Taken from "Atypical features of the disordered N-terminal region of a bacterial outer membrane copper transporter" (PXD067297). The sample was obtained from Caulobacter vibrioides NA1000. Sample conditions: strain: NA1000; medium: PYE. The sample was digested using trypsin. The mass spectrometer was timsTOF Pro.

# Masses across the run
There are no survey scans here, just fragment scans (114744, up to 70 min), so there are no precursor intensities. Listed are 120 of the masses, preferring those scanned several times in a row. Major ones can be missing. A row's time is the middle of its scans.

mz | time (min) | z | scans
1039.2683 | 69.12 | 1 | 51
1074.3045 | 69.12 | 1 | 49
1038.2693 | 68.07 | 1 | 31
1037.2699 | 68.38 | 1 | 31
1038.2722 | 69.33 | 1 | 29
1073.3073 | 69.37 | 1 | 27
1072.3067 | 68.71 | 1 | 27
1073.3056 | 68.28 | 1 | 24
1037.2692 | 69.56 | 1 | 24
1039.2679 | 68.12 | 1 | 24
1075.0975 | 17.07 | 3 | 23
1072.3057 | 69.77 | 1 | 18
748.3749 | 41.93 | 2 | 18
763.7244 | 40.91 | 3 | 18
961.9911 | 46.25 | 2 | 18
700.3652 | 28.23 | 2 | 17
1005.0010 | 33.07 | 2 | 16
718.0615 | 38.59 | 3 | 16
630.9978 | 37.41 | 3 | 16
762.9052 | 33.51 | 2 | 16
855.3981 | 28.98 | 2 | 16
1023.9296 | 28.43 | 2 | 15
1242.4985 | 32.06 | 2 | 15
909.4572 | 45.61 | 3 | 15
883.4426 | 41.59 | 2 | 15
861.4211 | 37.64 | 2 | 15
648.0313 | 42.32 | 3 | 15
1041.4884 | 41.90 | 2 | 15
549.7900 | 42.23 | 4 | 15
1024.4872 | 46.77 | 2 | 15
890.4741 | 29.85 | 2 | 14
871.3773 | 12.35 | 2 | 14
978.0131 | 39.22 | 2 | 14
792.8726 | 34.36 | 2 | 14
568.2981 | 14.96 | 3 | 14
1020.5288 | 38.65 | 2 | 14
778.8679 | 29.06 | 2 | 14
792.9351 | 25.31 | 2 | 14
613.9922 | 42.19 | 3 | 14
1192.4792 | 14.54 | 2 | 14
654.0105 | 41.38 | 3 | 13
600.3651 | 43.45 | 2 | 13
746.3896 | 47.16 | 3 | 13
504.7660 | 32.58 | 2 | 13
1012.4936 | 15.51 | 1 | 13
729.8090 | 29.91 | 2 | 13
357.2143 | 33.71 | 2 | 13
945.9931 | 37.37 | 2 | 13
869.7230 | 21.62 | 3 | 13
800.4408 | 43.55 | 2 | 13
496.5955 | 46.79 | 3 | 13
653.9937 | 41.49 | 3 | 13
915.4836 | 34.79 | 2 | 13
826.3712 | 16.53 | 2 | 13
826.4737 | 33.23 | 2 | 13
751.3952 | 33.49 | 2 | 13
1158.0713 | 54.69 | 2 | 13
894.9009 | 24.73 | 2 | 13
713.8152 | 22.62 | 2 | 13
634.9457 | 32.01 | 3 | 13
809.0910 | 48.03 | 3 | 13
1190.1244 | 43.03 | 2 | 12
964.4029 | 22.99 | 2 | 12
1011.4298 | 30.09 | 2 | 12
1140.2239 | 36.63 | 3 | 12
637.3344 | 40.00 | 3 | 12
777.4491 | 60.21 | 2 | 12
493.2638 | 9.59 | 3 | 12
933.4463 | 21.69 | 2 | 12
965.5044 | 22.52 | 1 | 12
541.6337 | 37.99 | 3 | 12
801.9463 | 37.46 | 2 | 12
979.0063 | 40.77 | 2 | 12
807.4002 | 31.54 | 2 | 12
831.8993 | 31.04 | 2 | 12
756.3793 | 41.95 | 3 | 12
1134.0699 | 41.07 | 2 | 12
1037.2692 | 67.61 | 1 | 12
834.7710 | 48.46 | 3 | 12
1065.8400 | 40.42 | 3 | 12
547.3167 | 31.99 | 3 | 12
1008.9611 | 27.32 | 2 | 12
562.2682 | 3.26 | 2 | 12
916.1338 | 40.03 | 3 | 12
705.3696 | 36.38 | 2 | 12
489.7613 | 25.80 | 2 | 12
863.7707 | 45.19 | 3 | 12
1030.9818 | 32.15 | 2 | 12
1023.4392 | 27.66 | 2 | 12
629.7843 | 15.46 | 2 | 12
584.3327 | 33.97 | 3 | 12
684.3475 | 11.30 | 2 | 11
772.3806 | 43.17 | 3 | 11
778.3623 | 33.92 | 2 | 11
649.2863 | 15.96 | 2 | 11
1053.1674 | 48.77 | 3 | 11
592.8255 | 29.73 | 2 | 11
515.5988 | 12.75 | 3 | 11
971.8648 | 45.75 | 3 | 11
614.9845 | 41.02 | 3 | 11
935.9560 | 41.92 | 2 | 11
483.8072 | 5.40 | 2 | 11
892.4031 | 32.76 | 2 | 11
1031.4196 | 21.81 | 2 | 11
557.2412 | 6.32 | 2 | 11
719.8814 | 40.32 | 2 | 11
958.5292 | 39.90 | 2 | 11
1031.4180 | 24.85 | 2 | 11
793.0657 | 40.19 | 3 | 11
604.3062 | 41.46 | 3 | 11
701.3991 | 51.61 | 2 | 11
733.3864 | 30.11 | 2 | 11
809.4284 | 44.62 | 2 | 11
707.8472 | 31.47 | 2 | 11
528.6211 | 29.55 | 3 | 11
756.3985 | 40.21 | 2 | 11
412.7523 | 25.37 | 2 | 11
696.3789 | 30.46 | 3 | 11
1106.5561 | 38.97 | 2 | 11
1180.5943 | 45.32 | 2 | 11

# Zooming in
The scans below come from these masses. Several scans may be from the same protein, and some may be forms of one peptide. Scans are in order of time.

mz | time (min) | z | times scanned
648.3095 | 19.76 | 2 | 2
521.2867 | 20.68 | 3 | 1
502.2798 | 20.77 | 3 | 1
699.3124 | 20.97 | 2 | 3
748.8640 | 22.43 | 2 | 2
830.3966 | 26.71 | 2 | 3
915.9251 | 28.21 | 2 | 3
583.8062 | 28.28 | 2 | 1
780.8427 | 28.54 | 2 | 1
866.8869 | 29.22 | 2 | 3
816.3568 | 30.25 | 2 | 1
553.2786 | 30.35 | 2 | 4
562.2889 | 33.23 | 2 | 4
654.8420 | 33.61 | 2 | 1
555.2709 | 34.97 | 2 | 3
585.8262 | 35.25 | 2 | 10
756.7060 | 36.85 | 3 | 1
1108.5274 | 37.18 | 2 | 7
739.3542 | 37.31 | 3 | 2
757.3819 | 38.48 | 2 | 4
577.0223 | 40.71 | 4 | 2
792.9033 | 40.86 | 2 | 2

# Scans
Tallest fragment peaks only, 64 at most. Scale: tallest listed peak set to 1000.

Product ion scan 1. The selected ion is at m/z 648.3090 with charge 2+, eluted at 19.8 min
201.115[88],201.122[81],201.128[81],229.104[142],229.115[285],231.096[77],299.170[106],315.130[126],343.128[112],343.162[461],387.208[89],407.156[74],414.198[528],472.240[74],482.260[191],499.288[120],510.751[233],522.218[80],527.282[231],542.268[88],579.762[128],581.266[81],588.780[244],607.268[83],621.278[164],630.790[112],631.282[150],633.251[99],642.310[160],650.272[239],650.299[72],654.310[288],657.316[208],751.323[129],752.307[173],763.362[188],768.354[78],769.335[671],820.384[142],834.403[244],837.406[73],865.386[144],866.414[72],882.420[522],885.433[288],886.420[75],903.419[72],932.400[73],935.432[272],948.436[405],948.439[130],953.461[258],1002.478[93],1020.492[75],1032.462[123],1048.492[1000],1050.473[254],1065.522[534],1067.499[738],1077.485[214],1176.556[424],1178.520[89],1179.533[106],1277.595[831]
Leading candidate: VENALDKDYQT
P(correct): 99%
Next best: none in contention
From: Vitamin B12 receptor (CCNA_01826, A0A0H3C7I0)
Ions assigned: 201.122 is a2 | 229.115 is b2 | 231.096 is y2-NH3 | 299.170 is int(NAL) | 315.130 is int(ENA) | 343.162 is b3 | 407.156 is int(DYQ) | 414.198 is b4 | 472.240 is int(LDKD) | 499.288 is a5 | 522.218 is int(DKDY) | 527.282 is b5 | 588.780 is b10(2+) | 642.310 is b6 | 654.310 is y5 | 751.323 is y6-H2O | 752.307 is y6-NH3 | 769.335 is y6 | 865.386 is y7-NH3 | 882.420 is y7 | 885.433 is b8 | 953.461 is y8 | 1048.492 is b9 | 1050.473 is y9-NH3 | 1067.499 is y9 | 1176.556 is b10

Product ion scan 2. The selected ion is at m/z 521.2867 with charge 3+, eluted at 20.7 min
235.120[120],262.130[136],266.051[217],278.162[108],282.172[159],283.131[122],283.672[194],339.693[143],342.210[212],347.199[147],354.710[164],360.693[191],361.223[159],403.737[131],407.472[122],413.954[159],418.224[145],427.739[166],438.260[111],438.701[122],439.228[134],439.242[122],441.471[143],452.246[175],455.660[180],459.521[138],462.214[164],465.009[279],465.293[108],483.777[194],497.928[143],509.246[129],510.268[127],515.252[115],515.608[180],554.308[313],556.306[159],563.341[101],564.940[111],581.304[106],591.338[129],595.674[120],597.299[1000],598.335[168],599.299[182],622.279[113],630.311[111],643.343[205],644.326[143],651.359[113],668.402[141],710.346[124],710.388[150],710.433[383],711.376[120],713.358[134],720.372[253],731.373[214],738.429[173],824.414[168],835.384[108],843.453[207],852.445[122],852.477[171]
Leading candidate: RPK[Carbamidomethyl]DLANLSATYR
P(correct): 60%
Next best: [Carbamidomethyl]-RPKDLANLSATYR (confidence 10%); another sequence or form (confidence 30%)
From: Vitamin B12 receptor (CCNA_01826, A0A0H3C7I0), if the peptide is right
Ions assigned (first sequence): 418.224 is b7-NH3(2+) | 439.228 is y3 | 510.268 is y4 | 515.608 is precursor-NH3(3+) | 554.308 is b4 | 597.299 is y5 | 710.388 is y6 | 710.433 is a6 | 738.429 is b6 | 824.414 is y7 | 852.477 is b7

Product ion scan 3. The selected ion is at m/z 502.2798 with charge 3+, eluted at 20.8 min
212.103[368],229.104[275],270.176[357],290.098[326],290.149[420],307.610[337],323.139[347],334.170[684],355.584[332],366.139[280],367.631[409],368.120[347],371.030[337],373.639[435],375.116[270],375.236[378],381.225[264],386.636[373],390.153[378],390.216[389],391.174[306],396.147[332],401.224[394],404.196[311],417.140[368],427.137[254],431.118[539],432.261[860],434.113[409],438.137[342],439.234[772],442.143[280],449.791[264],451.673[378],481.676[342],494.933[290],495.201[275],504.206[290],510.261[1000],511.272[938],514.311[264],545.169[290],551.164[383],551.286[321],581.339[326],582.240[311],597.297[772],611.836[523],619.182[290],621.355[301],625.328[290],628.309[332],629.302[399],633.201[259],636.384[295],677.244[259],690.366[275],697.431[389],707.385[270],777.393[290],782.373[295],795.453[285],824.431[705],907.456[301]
Leading candidate: RPKDLANLSATYR
P(correct): 90%
Next best: none in contention
From: Vitamin B12 receptor (CCNA_01826, A0A0H3C7I0)
Ions assigned: 290.149 is y5-H2O(2+) | 439.234 is y3 | 510.261 is y4 | 597.297 is y5 | 795.453 is b7 | 824.431 is y7

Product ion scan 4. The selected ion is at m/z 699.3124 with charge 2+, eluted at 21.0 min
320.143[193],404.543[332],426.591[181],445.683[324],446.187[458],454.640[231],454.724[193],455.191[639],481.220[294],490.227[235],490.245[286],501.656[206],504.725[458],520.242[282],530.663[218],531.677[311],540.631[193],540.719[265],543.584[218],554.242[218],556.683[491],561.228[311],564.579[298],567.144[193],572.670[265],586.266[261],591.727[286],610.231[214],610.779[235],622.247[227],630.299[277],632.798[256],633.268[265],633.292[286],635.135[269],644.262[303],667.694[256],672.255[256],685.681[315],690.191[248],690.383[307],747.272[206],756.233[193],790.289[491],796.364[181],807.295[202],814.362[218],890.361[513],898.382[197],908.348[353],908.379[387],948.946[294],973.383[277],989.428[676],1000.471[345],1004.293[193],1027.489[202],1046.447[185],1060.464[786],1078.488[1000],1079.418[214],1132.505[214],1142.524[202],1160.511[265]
Leading candidate: TYNNEANTVAVSD
P(correct): 40%
Next best: another sequence or form (confidence 60%)
From: Vitamin B12 receptor (CCNA_01826, A0A0H3C7I0), if the peptide is right
Ions assigned: 320.143 is y3 | 490.245 is y5 | 622.247 is b5 | 790.289 is b7-NH3 | 890.361 is b8-H2O | 908.379 is b8 | 989.428 is b9-H2O | 1060.464 is b10-H2O | 1078.488 is b10 | 1160.511 is b11-NH3

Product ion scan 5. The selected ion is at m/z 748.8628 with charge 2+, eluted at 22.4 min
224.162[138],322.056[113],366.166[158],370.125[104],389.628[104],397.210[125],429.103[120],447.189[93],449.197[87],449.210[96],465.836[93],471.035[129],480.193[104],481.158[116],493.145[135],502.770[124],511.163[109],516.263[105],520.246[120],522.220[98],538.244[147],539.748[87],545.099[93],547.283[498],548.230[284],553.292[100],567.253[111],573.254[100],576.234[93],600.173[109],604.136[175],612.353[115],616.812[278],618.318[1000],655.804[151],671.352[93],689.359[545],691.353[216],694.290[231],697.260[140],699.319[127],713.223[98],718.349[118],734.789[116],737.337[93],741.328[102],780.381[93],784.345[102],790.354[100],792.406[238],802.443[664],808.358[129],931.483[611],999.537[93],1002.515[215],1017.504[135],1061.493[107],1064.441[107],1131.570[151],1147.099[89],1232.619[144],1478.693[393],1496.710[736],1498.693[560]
Leading candidate: TYTEAELAAGANTGK
P(correct): 99%
Next best: none in contention
From: Vitamin B12 receptor (CCNA_01826, A0A0H3C7I0)
Ions assigned: 366.166 is b3 | 547.283 is y6 | 548.230 is b5-H2O | 616.812 is y13(2+) | 618.318 is y7 | 671.352 is y8-H2O | 689.359 is y8 | 780.381 is a7 | 790.354 is b7-H2O | 802.443 is y9 | 808.358 is b7 | 931.483 is y10 | 1002.515 is y11 | 1131.570 is y12 | 1232.619 is y13

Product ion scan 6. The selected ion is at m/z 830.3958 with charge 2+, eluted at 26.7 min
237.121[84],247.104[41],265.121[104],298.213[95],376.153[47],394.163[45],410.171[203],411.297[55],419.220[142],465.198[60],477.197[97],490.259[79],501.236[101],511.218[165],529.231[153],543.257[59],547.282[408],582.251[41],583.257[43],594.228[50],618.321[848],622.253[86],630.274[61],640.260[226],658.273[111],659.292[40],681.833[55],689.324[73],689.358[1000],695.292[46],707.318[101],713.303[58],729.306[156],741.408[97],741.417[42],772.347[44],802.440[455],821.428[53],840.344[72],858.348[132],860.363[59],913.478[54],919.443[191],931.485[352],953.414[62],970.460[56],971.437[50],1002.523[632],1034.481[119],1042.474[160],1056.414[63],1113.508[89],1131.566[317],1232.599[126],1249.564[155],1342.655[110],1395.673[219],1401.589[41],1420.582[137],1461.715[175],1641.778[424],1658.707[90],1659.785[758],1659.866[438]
Against scan 5, the neutral mass is about 163.07 Da heavier. Recurring here: scan 5's y6, y7, y8, y9, y10, y11, y12 and y13. Shifted by that mass: scan 5's b3 to 529.231 (b4 here), b7 to 971.437 (b8 here).
Leading candidate: YTYTEAELAAGANTGK
P(correct): 99%
Next best: none in contention
From: Vitamin B12 receptor (CCNA_01826, A0A0H3C7I0)
Ions assigned: 237.121 is a2 | 247.104 is b2-H2O | 265.121 is b2 | 376.153 is int(YTE-H2O) | 394.163 is int(YTE) | 410.171 is b3-H2O | 419.220 is y4 | 465.198 is int(YTEA) | 490.259 is y5 | 501.236 is a4 | 511.218 is b4-H2O | 529.231 is b4 | 547.282 is y6 | 618.321 is y7 | 630.274 is a5 | 640.260 is b5-H2O | 658.273 is b5 | 689.358 is y8 | 729.306 is b6 | 802.440 is y9 | 840.344 is b7-H2O | 858.348 is b7 | 913.478 is y10-H2O | 931.485 is y10 | 953.414 is b8-H2O | 971.437 is b8 | 1002.523 is y11 | 1042.474 is b9 | 1113.508 is b10 | 1131.566 is y12 | 1232.599 is y13 | 1395.673 is y14 | 1659.785 is precursor

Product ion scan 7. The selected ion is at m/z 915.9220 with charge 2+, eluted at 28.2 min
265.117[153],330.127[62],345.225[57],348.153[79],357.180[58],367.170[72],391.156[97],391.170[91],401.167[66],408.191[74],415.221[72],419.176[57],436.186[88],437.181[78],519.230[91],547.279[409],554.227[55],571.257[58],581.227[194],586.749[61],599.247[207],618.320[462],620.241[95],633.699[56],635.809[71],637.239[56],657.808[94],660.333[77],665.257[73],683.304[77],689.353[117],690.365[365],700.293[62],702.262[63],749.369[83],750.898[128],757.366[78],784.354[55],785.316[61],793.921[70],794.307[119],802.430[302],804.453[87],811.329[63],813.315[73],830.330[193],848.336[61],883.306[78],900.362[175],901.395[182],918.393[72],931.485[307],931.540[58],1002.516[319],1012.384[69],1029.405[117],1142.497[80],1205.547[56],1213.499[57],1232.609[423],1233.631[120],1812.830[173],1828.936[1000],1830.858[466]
Relative to scan 6, this peptide measures about 171.05 Da heavier. Shared peaks include that scan's y6, y7, y8, y9, y10, y11 and y13. Moved by the same mass: that scan's b4 to 700.293 (b6 here), b6 to 900.362 (b8 here), b7 to 1029.405 (b9 here), b8 to 1142.497 (b10 here).
Leading candidate: GNYTYTEAELAAGANTGK
P(correct): 99%
Next best: none in contention
From: Vitamin B12 receptor (CCNA_01826, A0A0H3C7I0)
Ions assigned: 330.127 is int(EAE) | 436.186 is b4 | 547.279 is y6 | 581.227 is b5-H2O | 599.247 is b5 | 618.320 is y7 | 689.353 is y8 | 700.293 is b6 | 802.430 is y9 | 811.329 is b7-H2O | 900.362 is b8 | 931.485 is y10 | 1002.516 is y11 | 1012.384 is b9-NH3 | 1029.405 is b9 | 1142.497 is b10 | 1232.609 is y13

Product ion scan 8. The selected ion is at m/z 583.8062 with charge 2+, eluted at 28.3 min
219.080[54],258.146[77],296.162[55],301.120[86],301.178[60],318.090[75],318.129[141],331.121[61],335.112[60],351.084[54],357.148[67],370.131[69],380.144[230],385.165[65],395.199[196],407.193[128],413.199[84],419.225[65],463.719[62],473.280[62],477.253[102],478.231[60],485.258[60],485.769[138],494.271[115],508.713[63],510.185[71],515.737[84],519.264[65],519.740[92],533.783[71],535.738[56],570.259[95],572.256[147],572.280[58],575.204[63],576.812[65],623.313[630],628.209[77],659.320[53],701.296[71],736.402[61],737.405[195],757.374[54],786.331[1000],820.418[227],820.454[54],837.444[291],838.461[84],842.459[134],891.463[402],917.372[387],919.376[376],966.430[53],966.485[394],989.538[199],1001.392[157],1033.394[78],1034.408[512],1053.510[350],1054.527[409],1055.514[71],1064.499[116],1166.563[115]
Leading candidate: ISETLEVYGR
P(correct): 99%
Next best: none in contention
From: Vitamin B12 receptor (CCNA_01826, A0A0H3C7I0)
Ions assigned: 318.129 is int(SET) | 395.199 is y3 | 413.199 is b4-H2O | 419.225 is y7(2+) | 494.271 is y4 | 623.313 is y5 | 736.402 is y6 | 820.418 is y7-NH3 | 837.444 is y7 | 966.485 is y8 | 1053.510 is y9

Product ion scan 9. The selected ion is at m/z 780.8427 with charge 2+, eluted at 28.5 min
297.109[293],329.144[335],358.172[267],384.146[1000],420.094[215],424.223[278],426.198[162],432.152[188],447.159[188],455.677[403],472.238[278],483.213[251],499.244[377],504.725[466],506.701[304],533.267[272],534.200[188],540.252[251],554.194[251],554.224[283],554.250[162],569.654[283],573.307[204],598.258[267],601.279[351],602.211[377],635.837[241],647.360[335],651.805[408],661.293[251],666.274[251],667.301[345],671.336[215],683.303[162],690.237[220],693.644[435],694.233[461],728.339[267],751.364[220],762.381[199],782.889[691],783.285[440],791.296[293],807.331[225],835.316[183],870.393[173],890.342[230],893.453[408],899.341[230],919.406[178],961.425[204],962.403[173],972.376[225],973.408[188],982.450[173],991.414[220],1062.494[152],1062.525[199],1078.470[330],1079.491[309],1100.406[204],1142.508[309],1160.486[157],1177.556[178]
Leading candidate: TYNNEANTVAVSDY
P(correct): 75%
Next best: another sequence or form (confidence 25%)
From: Vitamin B12 receptor (CCNA_01826, A0A0H3C7I0), if the peptide is right
Ions assigned: 297.109 is y2 | 384.146 is y3 | 483.213 is y4 | 554.250 is y5 | 807.331 is b7 | 1177.556 is b11

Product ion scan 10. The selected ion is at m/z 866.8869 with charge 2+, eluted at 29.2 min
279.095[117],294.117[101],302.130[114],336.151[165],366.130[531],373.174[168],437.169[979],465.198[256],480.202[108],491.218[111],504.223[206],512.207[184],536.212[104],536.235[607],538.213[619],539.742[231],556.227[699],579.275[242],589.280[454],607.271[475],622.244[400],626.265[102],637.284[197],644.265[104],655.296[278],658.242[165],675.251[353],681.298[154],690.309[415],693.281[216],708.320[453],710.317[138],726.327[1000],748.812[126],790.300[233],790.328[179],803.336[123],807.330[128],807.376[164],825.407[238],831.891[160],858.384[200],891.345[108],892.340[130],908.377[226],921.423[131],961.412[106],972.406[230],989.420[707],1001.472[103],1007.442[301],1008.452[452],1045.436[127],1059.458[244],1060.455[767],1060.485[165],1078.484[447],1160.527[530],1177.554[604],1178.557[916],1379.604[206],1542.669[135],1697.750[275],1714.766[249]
Leading candidate: TYNNEANTVAVSDYAT
P(correct): 99%
Next best: none in contention
From: Vitamin B12 receptor (CCNA_01826, A0A0H3C7I0)
Ions assigned: 336.151 is y3-H2O | 366.130 is int(SDY) | 373.174 is int(AVSD) | 437.169 is int(SDYA) | 465.198 is int(VSDY) | 538.213 is y5-H2O | 556.227 is y5 | 622.244 is b5 | 637.284 is y6-H2O | 655.296 is y6 | 693.281 is b6 | 708.320 is y7-H2O | 726.327 is y7 | 790.300 is b7-NH3 | 807.330 is b7 | 807.376 is y8-H2O | 825.407 is y8 | 858.384 is precursor-NH3(2+) | 891.345 is b8-NH3 | 908.377 is b8 | 989.420 is b9-H2O | 1007.442 is b9 | 1060.455 is b10-H2O | 1078.484 is b10 | 1160.527 is b11-NH3 | 1177.554 is b11 | 1379.604 is b13 | 1542.669 is b14

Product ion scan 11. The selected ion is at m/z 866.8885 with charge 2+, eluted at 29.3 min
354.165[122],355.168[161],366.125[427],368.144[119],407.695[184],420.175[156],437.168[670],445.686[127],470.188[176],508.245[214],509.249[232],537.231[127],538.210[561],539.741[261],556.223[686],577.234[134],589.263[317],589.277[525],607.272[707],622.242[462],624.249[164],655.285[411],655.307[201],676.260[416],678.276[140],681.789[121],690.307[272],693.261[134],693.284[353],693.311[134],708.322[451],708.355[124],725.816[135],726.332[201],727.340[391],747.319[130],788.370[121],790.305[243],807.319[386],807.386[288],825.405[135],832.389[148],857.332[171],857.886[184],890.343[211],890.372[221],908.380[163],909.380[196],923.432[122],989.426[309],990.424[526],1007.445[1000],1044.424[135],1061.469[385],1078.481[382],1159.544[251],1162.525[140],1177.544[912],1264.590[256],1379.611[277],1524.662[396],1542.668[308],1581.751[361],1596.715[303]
Same precursor as scan 10 and at about the same time. Shared peaks include scan 10's b10, b11, b13, b14, y5, y6, y7 and y8.
Leading candidate: TYNNEANTVAVSDYAT
P(correct): 99%
Next best: none in contention
From: Vitamin B12 receptor (CCNA_01826, A0A0H3C7I0)
Ions assigned: 354.165 is y3 | 437.168 is int(SDYA) | 538.210 is y5-H2O | 556.223 is y5 | 622.242 is b5 | 655.285 is y6 | 676.260 is b6-NH3 | 693.284 is b6 | 708.322 is y7-H2O | 726.332 is y7 | 790.305 is b7-NH3 | 807.319 is b7 | 807.386 is y8-H2O | 825.405 is y8 | 857.886 is precursor-H2O(2+) | 890.372 is b8-H2O | 908.380 is b8 | 989.426 is b9-H2O | 990.424 is b9-NH3 | 1007.445 is b9 | 1061.469 is b10-NH3 | 1078.481 is b10 | 1159.544 is b11-H2O | 1177.544 is b11 | 1264.590 is b12 | 1379.611 is b13 | 1524.662 is b14-H2O | 1542.668 is b14

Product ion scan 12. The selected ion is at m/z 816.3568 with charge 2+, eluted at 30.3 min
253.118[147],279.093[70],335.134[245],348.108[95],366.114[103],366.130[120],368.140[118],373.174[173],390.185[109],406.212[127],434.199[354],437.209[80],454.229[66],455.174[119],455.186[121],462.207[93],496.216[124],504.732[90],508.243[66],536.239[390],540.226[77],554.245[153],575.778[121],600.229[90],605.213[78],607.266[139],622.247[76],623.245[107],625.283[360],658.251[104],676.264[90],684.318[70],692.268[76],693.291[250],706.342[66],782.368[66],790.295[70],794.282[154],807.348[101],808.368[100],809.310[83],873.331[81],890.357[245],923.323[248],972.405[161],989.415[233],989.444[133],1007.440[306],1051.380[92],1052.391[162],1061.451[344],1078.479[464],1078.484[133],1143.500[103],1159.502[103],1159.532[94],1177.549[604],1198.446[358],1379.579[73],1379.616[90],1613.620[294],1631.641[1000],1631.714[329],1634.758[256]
Against scan 10, the neutral mass is about 101.06 Da lighter. Recurring here: that scan's b5, b9, b10, b11 and b13. Moved by the same mass: that scan's y5 to 455.174 (y4 here), y6 to 554.245 (y5 here), y7 to 625.283 (y6 here).
Leading candidate: TYNNEANTVAVSDYA
P(correct): 99%
Next best: none in contention
From: Vitamin B12 receptor (CCNA_01826, A0A0H3C7I0)
Ions assigned: 253.118 is y2 | 366.130 is int(SDY) | 373.174 is int(AVSD) | 455.174 is y4 | 536.239 is y5-H2O | 554.245 is y5 | 605.213 is b5-NH3 | 607.266 is y6-H2O | 622.247 is b5 | 625.283 is y6 | 676.264 is b6-NH3 | 706.342 is y7-H2O | 790.295 is b7-NH3 | 807.348 is precursor-H2O(2+) | 890.357 is b8-H2O | 1007.440 is b9 | 1061.451 is b10-NH3 | 1078.479 is b10 | 1159.532 is b11-H2O | 1177.549 is b11 | 1379.616 is b13 | 1631.714 is precursor

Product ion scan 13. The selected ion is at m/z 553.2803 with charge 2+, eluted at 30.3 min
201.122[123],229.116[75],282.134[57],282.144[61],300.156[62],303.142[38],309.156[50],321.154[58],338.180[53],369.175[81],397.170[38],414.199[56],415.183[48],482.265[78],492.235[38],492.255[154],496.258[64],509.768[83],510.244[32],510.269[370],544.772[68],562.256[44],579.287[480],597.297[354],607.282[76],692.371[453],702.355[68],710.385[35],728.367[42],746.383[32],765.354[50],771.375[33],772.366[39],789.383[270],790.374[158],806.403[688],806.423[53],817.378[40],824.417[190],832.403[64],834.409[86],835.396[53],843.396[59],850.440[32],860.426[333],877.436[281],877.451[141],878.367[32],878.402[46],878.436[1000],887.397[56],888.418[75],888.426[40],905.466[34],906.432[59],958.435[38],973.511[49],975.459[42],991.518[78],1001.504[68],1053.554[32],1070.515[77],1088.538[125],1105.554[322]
Leading candidate: DLANLS[Dehydrated]ATYR
P(correct): 60%
Next best: DLANLSAT[Dehydrated]YR (confidence 30%); another sequence or form (confidence 10%)
From: Vitamin B12 receptor (CCNA_01826, A0A0H3C7I0)
Ions assigned (first sequence): 201.122 is a2 | 229.116 is b2 | 282.144 is b3-H2O | 300.156 is b3 | 321.154 is y2-NH3 | 338.180 is y2 | 397.170 is b4-NH3 | 414.199 is b4 | 492.255 is y4-H2O | 510.269 is y4 | 544.772 is precursor-NH3(2+) | 562.256 is y5-NH3 | 579.287 is y5 | 692.371 is y6 | 789.383 is y7-NH3 | 806.423 is y7 | 860.426 is y8-NH3 | 877.451 is y8 | 973.511 is y9-NH3

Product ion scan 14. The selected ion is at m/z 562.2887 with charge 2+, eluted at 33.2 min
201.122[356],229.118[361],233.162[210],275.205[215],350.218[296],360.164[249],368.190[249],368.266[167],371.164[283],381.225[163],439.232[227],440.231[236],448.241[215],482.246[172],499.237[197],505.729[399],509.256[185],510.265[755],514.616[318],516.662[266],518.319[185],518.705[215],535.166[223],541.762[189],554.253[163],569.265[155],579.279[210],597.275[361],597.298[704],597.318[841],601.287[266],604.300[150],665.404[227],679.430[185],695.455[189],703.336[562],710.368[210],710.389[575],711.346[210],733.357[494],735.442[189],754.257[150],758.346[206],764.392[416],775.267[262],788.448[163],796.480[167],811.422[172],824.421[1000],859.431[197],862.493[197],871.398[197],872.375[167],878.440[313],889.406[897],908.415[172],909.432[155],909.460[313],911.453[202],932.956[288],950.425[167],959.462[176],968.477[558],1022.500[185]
Relative to scan 3, the neutral mass is about 381.25 Da lighter. Recurring here: that scan's y3, y4, y5 and y7.
Leading candidate: DLANLSATYR
P(correct): 99%
Next best: none in contention
From: Vitamin B12 receptor (CCNA_01826, A0A0H3C7I0)
Ions assigned: 201.122 is a2 | 229.118 is b2 | 439.232 is y3 | 448.241 is y8(2+) | 510.265 is y4 | 579.279 is y5-H2O | 597.298 is y5 | 710.389 is y6 | 824.421 is y7 | 878.440 is y8-NH3

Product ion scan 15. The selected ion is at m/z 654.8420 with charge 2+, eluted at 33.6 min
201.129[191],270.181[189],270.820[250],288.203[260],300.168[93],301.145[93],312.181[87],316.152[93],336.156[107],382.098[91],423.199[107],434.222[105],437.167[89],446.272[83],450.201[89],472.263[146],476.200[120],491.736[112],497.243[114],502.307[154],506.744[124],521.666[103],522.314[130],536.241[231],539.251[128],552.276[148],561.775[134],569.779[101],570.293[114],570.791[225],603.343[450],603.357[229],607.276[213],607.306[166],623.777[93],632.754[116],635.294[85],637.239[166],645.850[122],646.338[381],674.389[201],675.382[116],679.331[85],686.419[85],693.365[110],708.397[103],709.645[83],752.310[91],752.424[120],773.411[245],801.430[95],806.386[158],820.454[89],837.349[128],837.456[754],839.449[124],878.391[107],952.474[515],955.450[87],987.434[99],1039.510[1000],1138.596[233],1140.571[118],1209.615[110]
Leading candidate: VAVSDYATVDLR
P(correct): 99%
Next best: none in contention
From: Vitamin B12 receptor (CCNA_01826, A0A0H3C7I0)
Ions assigned: 270.181 is b3 | 288.203 is y2 | 316.152 is int(TVD) | 336.156 is int(YAT) | 437.167 is int(SDYA) | 502.307 is y4 | 603.343 is y5 | 607.306 is a6 | 635.294 is b6 | 645.850 is precursor-H2O(2+) | 646.338 is precursor-NH3(2+) | 674.389 is y6 | 837.456 is y7 | 952.474 is y8 | 1039.510 is y9 | 1138.596 is y10 | 1209.615 is y11

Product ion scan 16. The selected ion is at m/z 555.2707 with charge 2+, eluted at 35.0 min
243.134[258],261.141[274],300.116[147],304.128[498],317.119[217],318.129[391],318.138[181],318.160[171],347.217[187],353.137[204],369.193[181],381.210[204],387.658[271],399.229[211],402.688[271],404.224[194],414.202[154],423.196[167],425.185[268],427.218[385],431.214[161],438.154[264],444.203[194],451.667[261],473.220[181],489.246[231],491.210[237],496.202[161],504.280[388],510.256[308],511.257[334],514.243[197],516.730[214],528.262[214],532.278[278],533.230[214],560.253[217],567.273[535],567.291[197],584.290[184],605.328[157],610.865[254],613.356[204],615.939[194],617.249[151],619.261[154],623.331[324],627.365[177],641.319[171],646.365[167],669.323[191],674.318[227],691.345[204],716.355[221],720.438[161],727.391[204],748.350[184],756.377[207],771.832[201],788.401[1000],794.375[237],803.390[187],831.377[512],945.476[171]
Leading candidate: ASYPISETLE
P(correct): 99%
Next best: none in contention
From: Vitamin B12 receptor (CCNA_01826, A0A0H3C7I0)
Ions assigned: 243.134 is y2-H2O | 261.141 is y2 | 300.116 is int(SET-H2O) | 304.128 is b3-H2O | 318.129 is int(SET) | 427.218 is int(PISE) | 431.214 is int(ISET) | 473.220 is y4-H2O | 504.280 is a5 | 528.262 is int(PISET) | 532.278 is b5 | 560.253 is y5-H2O | 691.345 is y6 | 748.350 is b7 | 788.401 is y7 | 831.377 is b8-H2O

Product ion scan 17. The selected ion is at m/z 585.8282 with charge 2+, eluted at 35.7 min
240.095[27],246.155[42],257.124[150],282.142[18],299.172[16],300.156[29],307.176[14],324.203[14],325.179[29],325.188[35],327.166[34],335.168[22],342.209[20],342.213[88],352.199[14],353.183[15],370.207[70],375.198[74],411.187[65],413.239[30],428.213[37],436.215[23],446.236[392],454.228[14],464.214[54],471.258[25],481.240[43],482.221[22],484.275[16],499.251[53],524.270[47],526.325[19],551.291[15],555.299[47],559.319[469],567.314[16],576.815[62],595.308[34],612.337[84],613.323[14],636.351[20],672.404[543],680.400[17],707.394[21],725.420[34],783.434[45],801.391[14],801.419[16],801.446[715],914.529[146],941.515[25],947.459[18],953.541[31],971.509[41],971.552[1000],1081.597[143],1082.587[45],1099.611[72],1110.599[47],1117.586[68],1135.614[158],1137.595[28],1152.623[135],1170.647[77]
Leading candidate: AQGLELIAEAR
P(correct): 99%
Next best: none in contention
From: Vitamin B12 receptor (CCNA_01826, A0A0H3C7I0)
Ions assigned: 240.095 is b3-NH3 | 246.155 is y2 | 257.124 is b3 | 282.142 is int(GLE-H2O) | 299.172 is int(QGL) | 300.156 is int(GLE) | 342.213 is a4 | 352.199 is b4-H2O | 353.183 is b4-NH3 | 370.207 is b4 | 375.198 is y3 | 413.239 is int(GLEL) | 428.213 is int(QGLE) | 446.236 is y4 | 471.258 is a5 | 481.240 is b5-H2O | 482.221 is b5-NH3 | 499.251 is b5 | 559.319 is y5 | 595.308 is b6-NH3 | 612.337 is b6 | 672.404 is y6 | 725.420 is b7 | 783.434 is y7-H2O | 801.446 is y7 | 914.529 is y8 | 953.541 is y9-H2O | 971.552 is y9 | 1081.597 is y10-H2O | 1082.587 is y10-NH3 | 1099.611 is y10 | 1170.647 is precursor

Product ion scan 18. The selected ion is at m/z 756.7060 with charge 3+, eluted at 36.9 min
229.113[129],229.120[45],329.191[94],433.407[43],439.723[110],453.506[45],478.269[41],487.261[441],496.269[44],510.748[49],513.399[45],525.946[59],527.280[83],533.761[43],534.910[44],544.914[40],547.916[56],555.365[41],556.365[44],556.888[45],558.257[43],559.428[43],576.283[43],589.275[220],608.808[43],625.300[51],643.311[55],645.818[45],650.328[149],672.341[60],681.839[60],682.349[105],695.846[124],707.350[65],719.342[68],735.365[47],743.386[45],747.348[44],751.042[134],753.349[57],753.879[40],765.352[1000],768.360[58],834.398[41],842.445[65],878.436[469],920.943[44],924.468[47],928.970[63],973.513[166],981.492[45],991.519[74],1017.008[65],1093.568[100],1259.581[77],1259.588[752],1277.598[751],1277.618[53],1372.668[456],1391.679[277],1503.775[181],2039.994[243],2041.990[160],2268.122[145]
Against scan 1, the neutral mass is about 972.49 Da heavier. Shared peaks include that scan's b2 and b5. Moved by the same mass: that scan's y9 to 2039.994 (y18 here).
Leading candidate: VENALDKDYQTILN[Deamidated]YGTPGR
P(correct): 90%
Next best: none in contention
From: Vitamin B12 receptor (CCNA_01826, A0A0H3C7I0)
Ions assigned: 229.120 is b2 | 329.191 is y3 | 439.723 is y8(2+) | 487.261 is y5 | 496.269 is y9(2+) | 527.280 is b5 | 650.328 is y6 | 695.846 is b12(2+) | 743.386 is b13-H2O(2+) | 747.348 is y7-H2O | 751.042 is precursor-NH3(3+) | 765.352 is y7 | 878.436 is y8 | 973.513 is y9-H2O | 991.519 is y9 | 1259.588 is b11-H2O | 1277.598 is b11 | 1372.668 is b12-H2O | 1503.775 is b13 | 2039.994 is y18 | 2268.122 is precursor

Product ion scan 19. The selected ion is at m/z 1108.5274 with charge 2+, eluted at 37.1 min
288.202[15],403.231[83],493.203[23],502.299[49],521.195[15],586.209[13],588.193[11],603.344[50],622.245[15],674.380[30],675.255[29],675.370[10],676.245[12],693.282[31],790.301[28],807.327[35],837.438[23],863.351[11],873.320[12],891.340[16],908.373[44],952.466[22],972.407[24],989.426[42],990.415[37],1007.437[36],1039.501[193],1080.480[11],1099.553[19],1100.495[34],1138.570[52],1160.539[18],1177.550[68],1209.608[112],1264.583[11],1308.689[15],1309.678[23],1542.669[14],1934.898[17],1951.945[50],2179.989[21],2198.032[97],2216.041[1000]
Relative to scan 11, the neutral mass is about 483.28 Da heavier. The peaks in common include that scan's b5, b6, b7, b8, b9, b11, b12 and b14. Shifted by that mass: that scan's y3 to 837.438 (y7 here), y5 to 1039.501 (y9 here), y6 to 1138.570 (y10 here), y7 to 1209.608 (y11 here), y8 to 1308.689 (y12 here).
Leading candidate: TYNNEANTVAVSDYATVDLR
P(correct): 99%
Next best: none in contention
From: Vitamin B12 receptor (CCNA_01826, A0A0H3C7I0)
Ions assigned: 288.202 is y2 | 403.231 is y3 | 493.203 is b4 | 502.299 is y4 | 521.195 is int(YNNE) | 603.344 is y5 | 622.245 is b5 | 674.380 is y6 | 693.282 is b6 | 790.301 is b7-NH3 | 807.327 is b7 | 837.438 is y7 | 891.340 is b8-NH3 | 908.373 is b8 | 952.466 is y8 | 989.426 is b9-H2O | 990.415 is b9-NH3 | 1007.437 is b9 | 1039.501 is y9 | 1138.570 is y10 | 1177.550 is b11 | 1209.608 is y11 | 1264.583 is b12 | 1308.689 is y12 | 1542.669 is b14 | 1934.898 is y18-NH3 | 1951.945 is y18 | 2216.041 is precursor

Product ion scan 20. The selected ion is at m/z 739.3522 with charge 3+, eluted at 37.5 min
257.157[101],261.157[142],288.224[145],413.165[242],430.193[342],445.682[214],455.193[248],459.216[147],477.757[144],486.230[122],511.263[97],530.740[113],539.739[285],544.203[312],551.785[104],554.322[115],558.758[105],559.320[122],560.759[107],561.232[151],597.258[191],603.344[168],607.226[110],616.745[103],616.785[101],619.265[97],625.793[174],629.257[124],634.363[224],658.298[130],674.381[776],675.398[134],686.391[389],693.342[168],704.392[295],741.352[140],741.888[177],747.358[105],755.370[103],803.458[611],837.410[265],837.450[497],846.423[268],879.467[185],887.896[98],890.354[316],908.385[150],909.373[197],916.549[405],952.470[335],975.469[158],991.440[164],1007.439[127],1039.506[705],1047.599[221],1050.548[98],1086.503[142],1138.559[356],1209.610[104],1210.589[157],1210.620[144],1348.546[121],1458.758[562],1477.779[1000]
Same neutral mass as scan 19, at another charge and at about the same time. The peaks in common include scan 19's b9, y5, y6, y7, y8, y9, y10 and y11.
Leading candidate: TYNNEANTVAVSDYATVDLR
P(correct): 90%
Next best: none in contention
From: Vitamin B12 receptor (CCNA_01826, A0A0H3C7I0)
Ions assigned: 603.344 is y5 | 674.381 is y6 | 837.450 is y7 | 890.354 is b8-H2O | 952.470 is y8 | 1007.439 is b9 | 1039.506 is y9 | 1138.559 is y10 | 1209.610 is y11 | 1210.620 is y11 isotope
Probably mixed in: QSDVMIVAGTLTNK/2 at m/z 738.89, with 261.157 is y2 | 430.193 is b4 | 561.232 is b5 | 704.392 is y7 | 803.458 is y8 | 916.549 is y9

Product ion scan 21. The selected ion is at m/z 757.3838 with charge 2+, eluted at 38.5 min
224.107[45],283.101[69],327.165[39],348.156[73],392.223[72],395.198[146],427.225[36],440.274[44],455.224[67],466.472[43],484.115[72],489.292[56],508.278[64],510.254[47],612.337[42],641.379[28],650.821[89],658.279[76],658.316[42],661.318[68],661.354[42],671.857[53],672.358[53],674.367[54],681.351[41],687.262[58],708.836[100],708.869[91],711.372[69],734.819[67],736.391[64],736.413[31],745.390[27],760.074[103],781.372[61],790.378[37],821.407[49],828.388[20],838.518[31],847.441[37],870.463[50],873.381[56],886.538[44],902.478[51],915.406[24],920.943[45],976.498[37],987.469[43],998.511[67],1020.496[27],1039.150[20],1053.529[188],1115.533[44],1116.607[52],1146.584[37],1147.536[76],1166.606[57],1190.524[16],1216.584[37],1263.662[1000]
Compared with scan 8, the neutral mass is about 347.16 Da heavier. The peaks in common include that scan's y3, y6 and y9.
Leading candidate: SYPISETLEVYGR
P(correct): 98%
Next best: none in contention
From: Vitamin B12 receptor (CCNA_01826, A0A0H3C7I0)
Ions assigned: 348.156 is b3 | 395.198 is y3 | 736.391 is y6 | 1020.496 is b9 | 1053.529 is y9 | 1166.606 is y10 | 1263.662 is y11

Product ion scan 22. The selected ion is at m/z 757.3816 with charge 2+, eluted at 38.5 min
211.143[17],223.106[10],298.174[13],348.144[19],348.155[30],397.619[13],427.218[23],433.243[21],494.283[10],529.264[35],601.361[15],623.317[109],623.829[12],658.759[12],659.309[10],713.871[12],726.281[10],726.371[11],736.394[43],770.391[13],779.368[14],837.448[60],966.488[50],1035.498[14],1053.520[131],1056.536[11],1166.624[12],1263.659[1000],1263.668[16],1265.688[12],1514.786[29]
The same precursor as scan 21 and at about the same time. Shared peaks include that scan's b3, y6, y9 and y11.
Leading candidate: SYPISETLEVYGR
P(correct): 99%
Next best: none in contention
From: Vitamin B12 receptor (CCNA_01826, A0A0H3C7I0)
Ions assigned: 211.143 is int(PI) | 223.106 is a2 | 298.174 is int(PIS) | 348.155 is b3 | 427.218 is int(PISE) | 623.317 is y5 | 659.309 is b6-H2O | 713.871 is y12(2+) | 736.394 is y6 | 837.448 is y7 | 966.488 is y8 | 1035.498 is y9-H2O | 1053.520 is y9 | 1263.659 is y11

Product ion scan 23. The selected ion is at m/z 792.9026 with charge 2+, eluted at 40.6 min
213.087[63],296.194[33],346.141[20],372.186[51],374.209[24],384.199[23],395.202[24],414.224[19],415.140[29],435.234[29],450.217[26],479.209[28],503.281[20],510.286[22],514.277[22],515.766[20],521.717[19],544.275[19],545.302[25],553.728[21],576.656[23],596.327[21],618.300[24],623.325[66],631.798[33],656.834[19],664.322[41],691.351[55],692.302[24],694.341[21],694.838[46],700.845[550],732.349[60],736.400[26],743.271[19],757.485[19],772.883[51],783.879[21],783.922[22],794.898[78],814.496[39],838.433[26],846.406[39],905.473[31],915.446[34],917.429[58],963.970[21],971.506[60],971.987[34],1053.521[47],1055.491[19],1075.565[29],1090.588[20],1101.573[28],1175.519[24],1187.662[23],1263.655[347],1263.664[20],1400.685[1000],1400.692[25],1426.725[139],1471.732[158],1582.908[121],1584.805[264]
Relative to scan 21, the neutral mass is about 71.04 Da heavier. Shared peaks include scan 21's y3, y6, y9 and y11.
Leading candidate: ASYPISETLEVYGR
P(correct): 90%
Next best: none in contention
From: Vitamin B12 receptor (CCNA_01826, A0A0H3C7I0)
Ions assigned: 395.202 is y3 | 623.325 is y5 | 736.400 is y6 | 1053.521 is y9 | 1263.655 is y11 | 1426.725 is y12
Probably mixed in: LASYLDKVQALEEANNDLENK/3 at m/z 793.06, with 503.281 is y4 | 732.349 is y6 | 917.429 is y8 | 1175.519 is y10

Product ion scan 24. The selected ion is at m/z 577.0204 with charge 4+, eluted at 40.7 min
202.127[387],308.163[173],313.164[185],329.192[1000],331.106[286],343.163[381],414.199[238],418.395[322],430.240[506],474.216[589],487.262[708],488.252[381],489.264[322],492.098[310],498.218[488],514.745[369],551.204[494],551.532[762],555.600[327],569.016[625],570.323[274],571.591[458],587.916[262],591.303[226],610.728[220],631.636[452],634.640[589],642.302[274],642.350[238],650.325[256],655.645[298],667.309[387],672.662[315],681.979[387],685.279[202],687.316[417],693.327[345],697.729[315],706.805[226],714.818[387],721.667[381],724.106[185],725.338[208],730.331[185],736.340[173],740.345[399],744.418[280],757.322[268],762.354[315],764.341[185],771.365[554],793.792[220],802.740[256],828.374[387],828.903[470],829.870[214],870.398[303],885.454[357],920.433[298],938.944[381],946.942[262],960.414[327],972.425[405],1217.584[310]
Leading candidate: VENALDKDYQTILNYGTPGR + a calcium ion in place of two protons (+37.947 Da) (site open)
P(correct): 40%
Next best: another sequence or form (confidence 60%)
From: Vitamin B12 receptor (CCNA_01826, A0A0H3C7I0), if the peptide is right
Ions assigned: 329.192 is y3 | 343.163 is b3 | 414.199 is b4 | 430.240 is y4 | 487.262 is y5 | 642.302 is b6 | 650.325 is y6 | 714.818 is b12(2+) | 762.354 is b13-H2O(2+) | 771.365 is b13(2+) | 828.374 is b14(2+)

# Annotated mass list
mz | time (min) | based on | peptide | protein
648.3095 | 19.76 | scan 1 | VENALDKDYQT | Vitamin B12 receptor (A0A0H3C7I0)
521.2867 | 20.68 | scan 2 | RPK[Carbamidomethyl]DLANLSATYR (uncertain) | Vitamin B12 receptor (A0A0H3C7I0), if the peptide is right
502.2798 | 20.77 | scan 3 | RPKDLANLSATYR | Vitamin B12 receptor (A0A0H3C7I0)
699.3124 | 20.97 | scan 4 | TYNNEANTVAVSD (only a guess) | Vitamin B12 receptor (A0A0H3C7I0), if the peptide is right
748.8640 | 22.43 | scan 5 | TYTEAELAAGANTGK | Vitamin B12 receptor (A0A0H3C7I0)
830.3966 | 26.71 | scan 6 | YTYTEAELAAGANTGK | Vitamin B12 receptor (A0A0H3C7I0)
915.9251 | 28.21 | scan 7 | GNYTYTEAELAAGANTGK | Vitamin B12 receptor (A0A0H3C7I0)
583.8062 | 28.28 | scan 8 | ISETLEVYGR | Vitamin B12 receptor (A0A0H3C7I0)
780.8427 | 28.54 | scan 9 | TYNNEANTVAVSDY (uncertain) | Vitamin B12 receptor (A0A0H3C7I0), if the peptide is right
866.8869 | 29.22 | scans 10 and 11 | TYNNEANTVAVSDYAT | Vitamin B12 receptor (A0A0H3C7I0)
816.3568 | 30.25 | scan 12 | TYNNEANTVAVSDYA | Vitamin B12 receptor (A0A0H3C7I0)
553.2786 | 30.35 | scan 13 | DLANLS[Dehydrated]ATYR (site uncertain) | Vitamin B12 receptor (A0A0H3C7I0)
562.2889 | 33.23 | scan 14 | DLANLSATYR | Vitamin B12 receptor (A0A0H3C7I0)
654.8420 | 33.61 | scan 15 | VAVSDYATVDLR | Vitamin B12 receptor (A0A0H3C7I0)
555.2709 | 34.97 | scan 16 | ASYPISETLE | Vitamin B12 receptor (A0A0H3C7I0)
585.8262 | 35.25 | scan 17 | AQGLELIAEAR | Vitamin B12 receptor (A0A0H3C7I0)
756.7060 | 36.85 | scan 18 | VENALDKDYQTILN[Deamidated]YGTPGR | Vitamin B12 receptor (A0A0H3C7I0)
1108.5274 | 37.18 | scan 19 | TYNNEANTVAVSDYATVDLR | Vitamin B12 receptor (A0A0H3C7I0)
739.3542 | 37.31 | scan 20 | TYNNEANTVAVSDYATVDLR | Vitamin B12 receptor (A0A0H3C7I0)
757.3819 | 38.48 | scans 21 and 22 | SYPISETLEVYGR | Vitamin B12 receptor (A0A0H3C7I0)
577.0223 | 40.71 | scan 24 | VENALDKDYQTILNYGTPGR + a calcium ion in place of two protons (+37.947 Da) (site open) (only a guess) | Vitamin B12 receptor (A0A0H3C7I0), if the peptide is right
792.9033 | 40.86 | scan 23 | ASYPISETLEVYGR | Vitamin B12 receptor (A0A0H3C7I0)

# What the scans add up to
- Scans 1, 3, 5, 6, 7, 8, 10, 11, 12, 13, 14, 15, 16, 17, 18, 19, 20, 21, 22 and 23: 16 peptides of Vitamin B12 receptor (CCNA_01826, A0A0H3C7I0). These scans cover residues 517-527, 536-553, 558-570 and 587-640 of its 650 residues. Scans 2, 4, 9 and 24 may belong here too.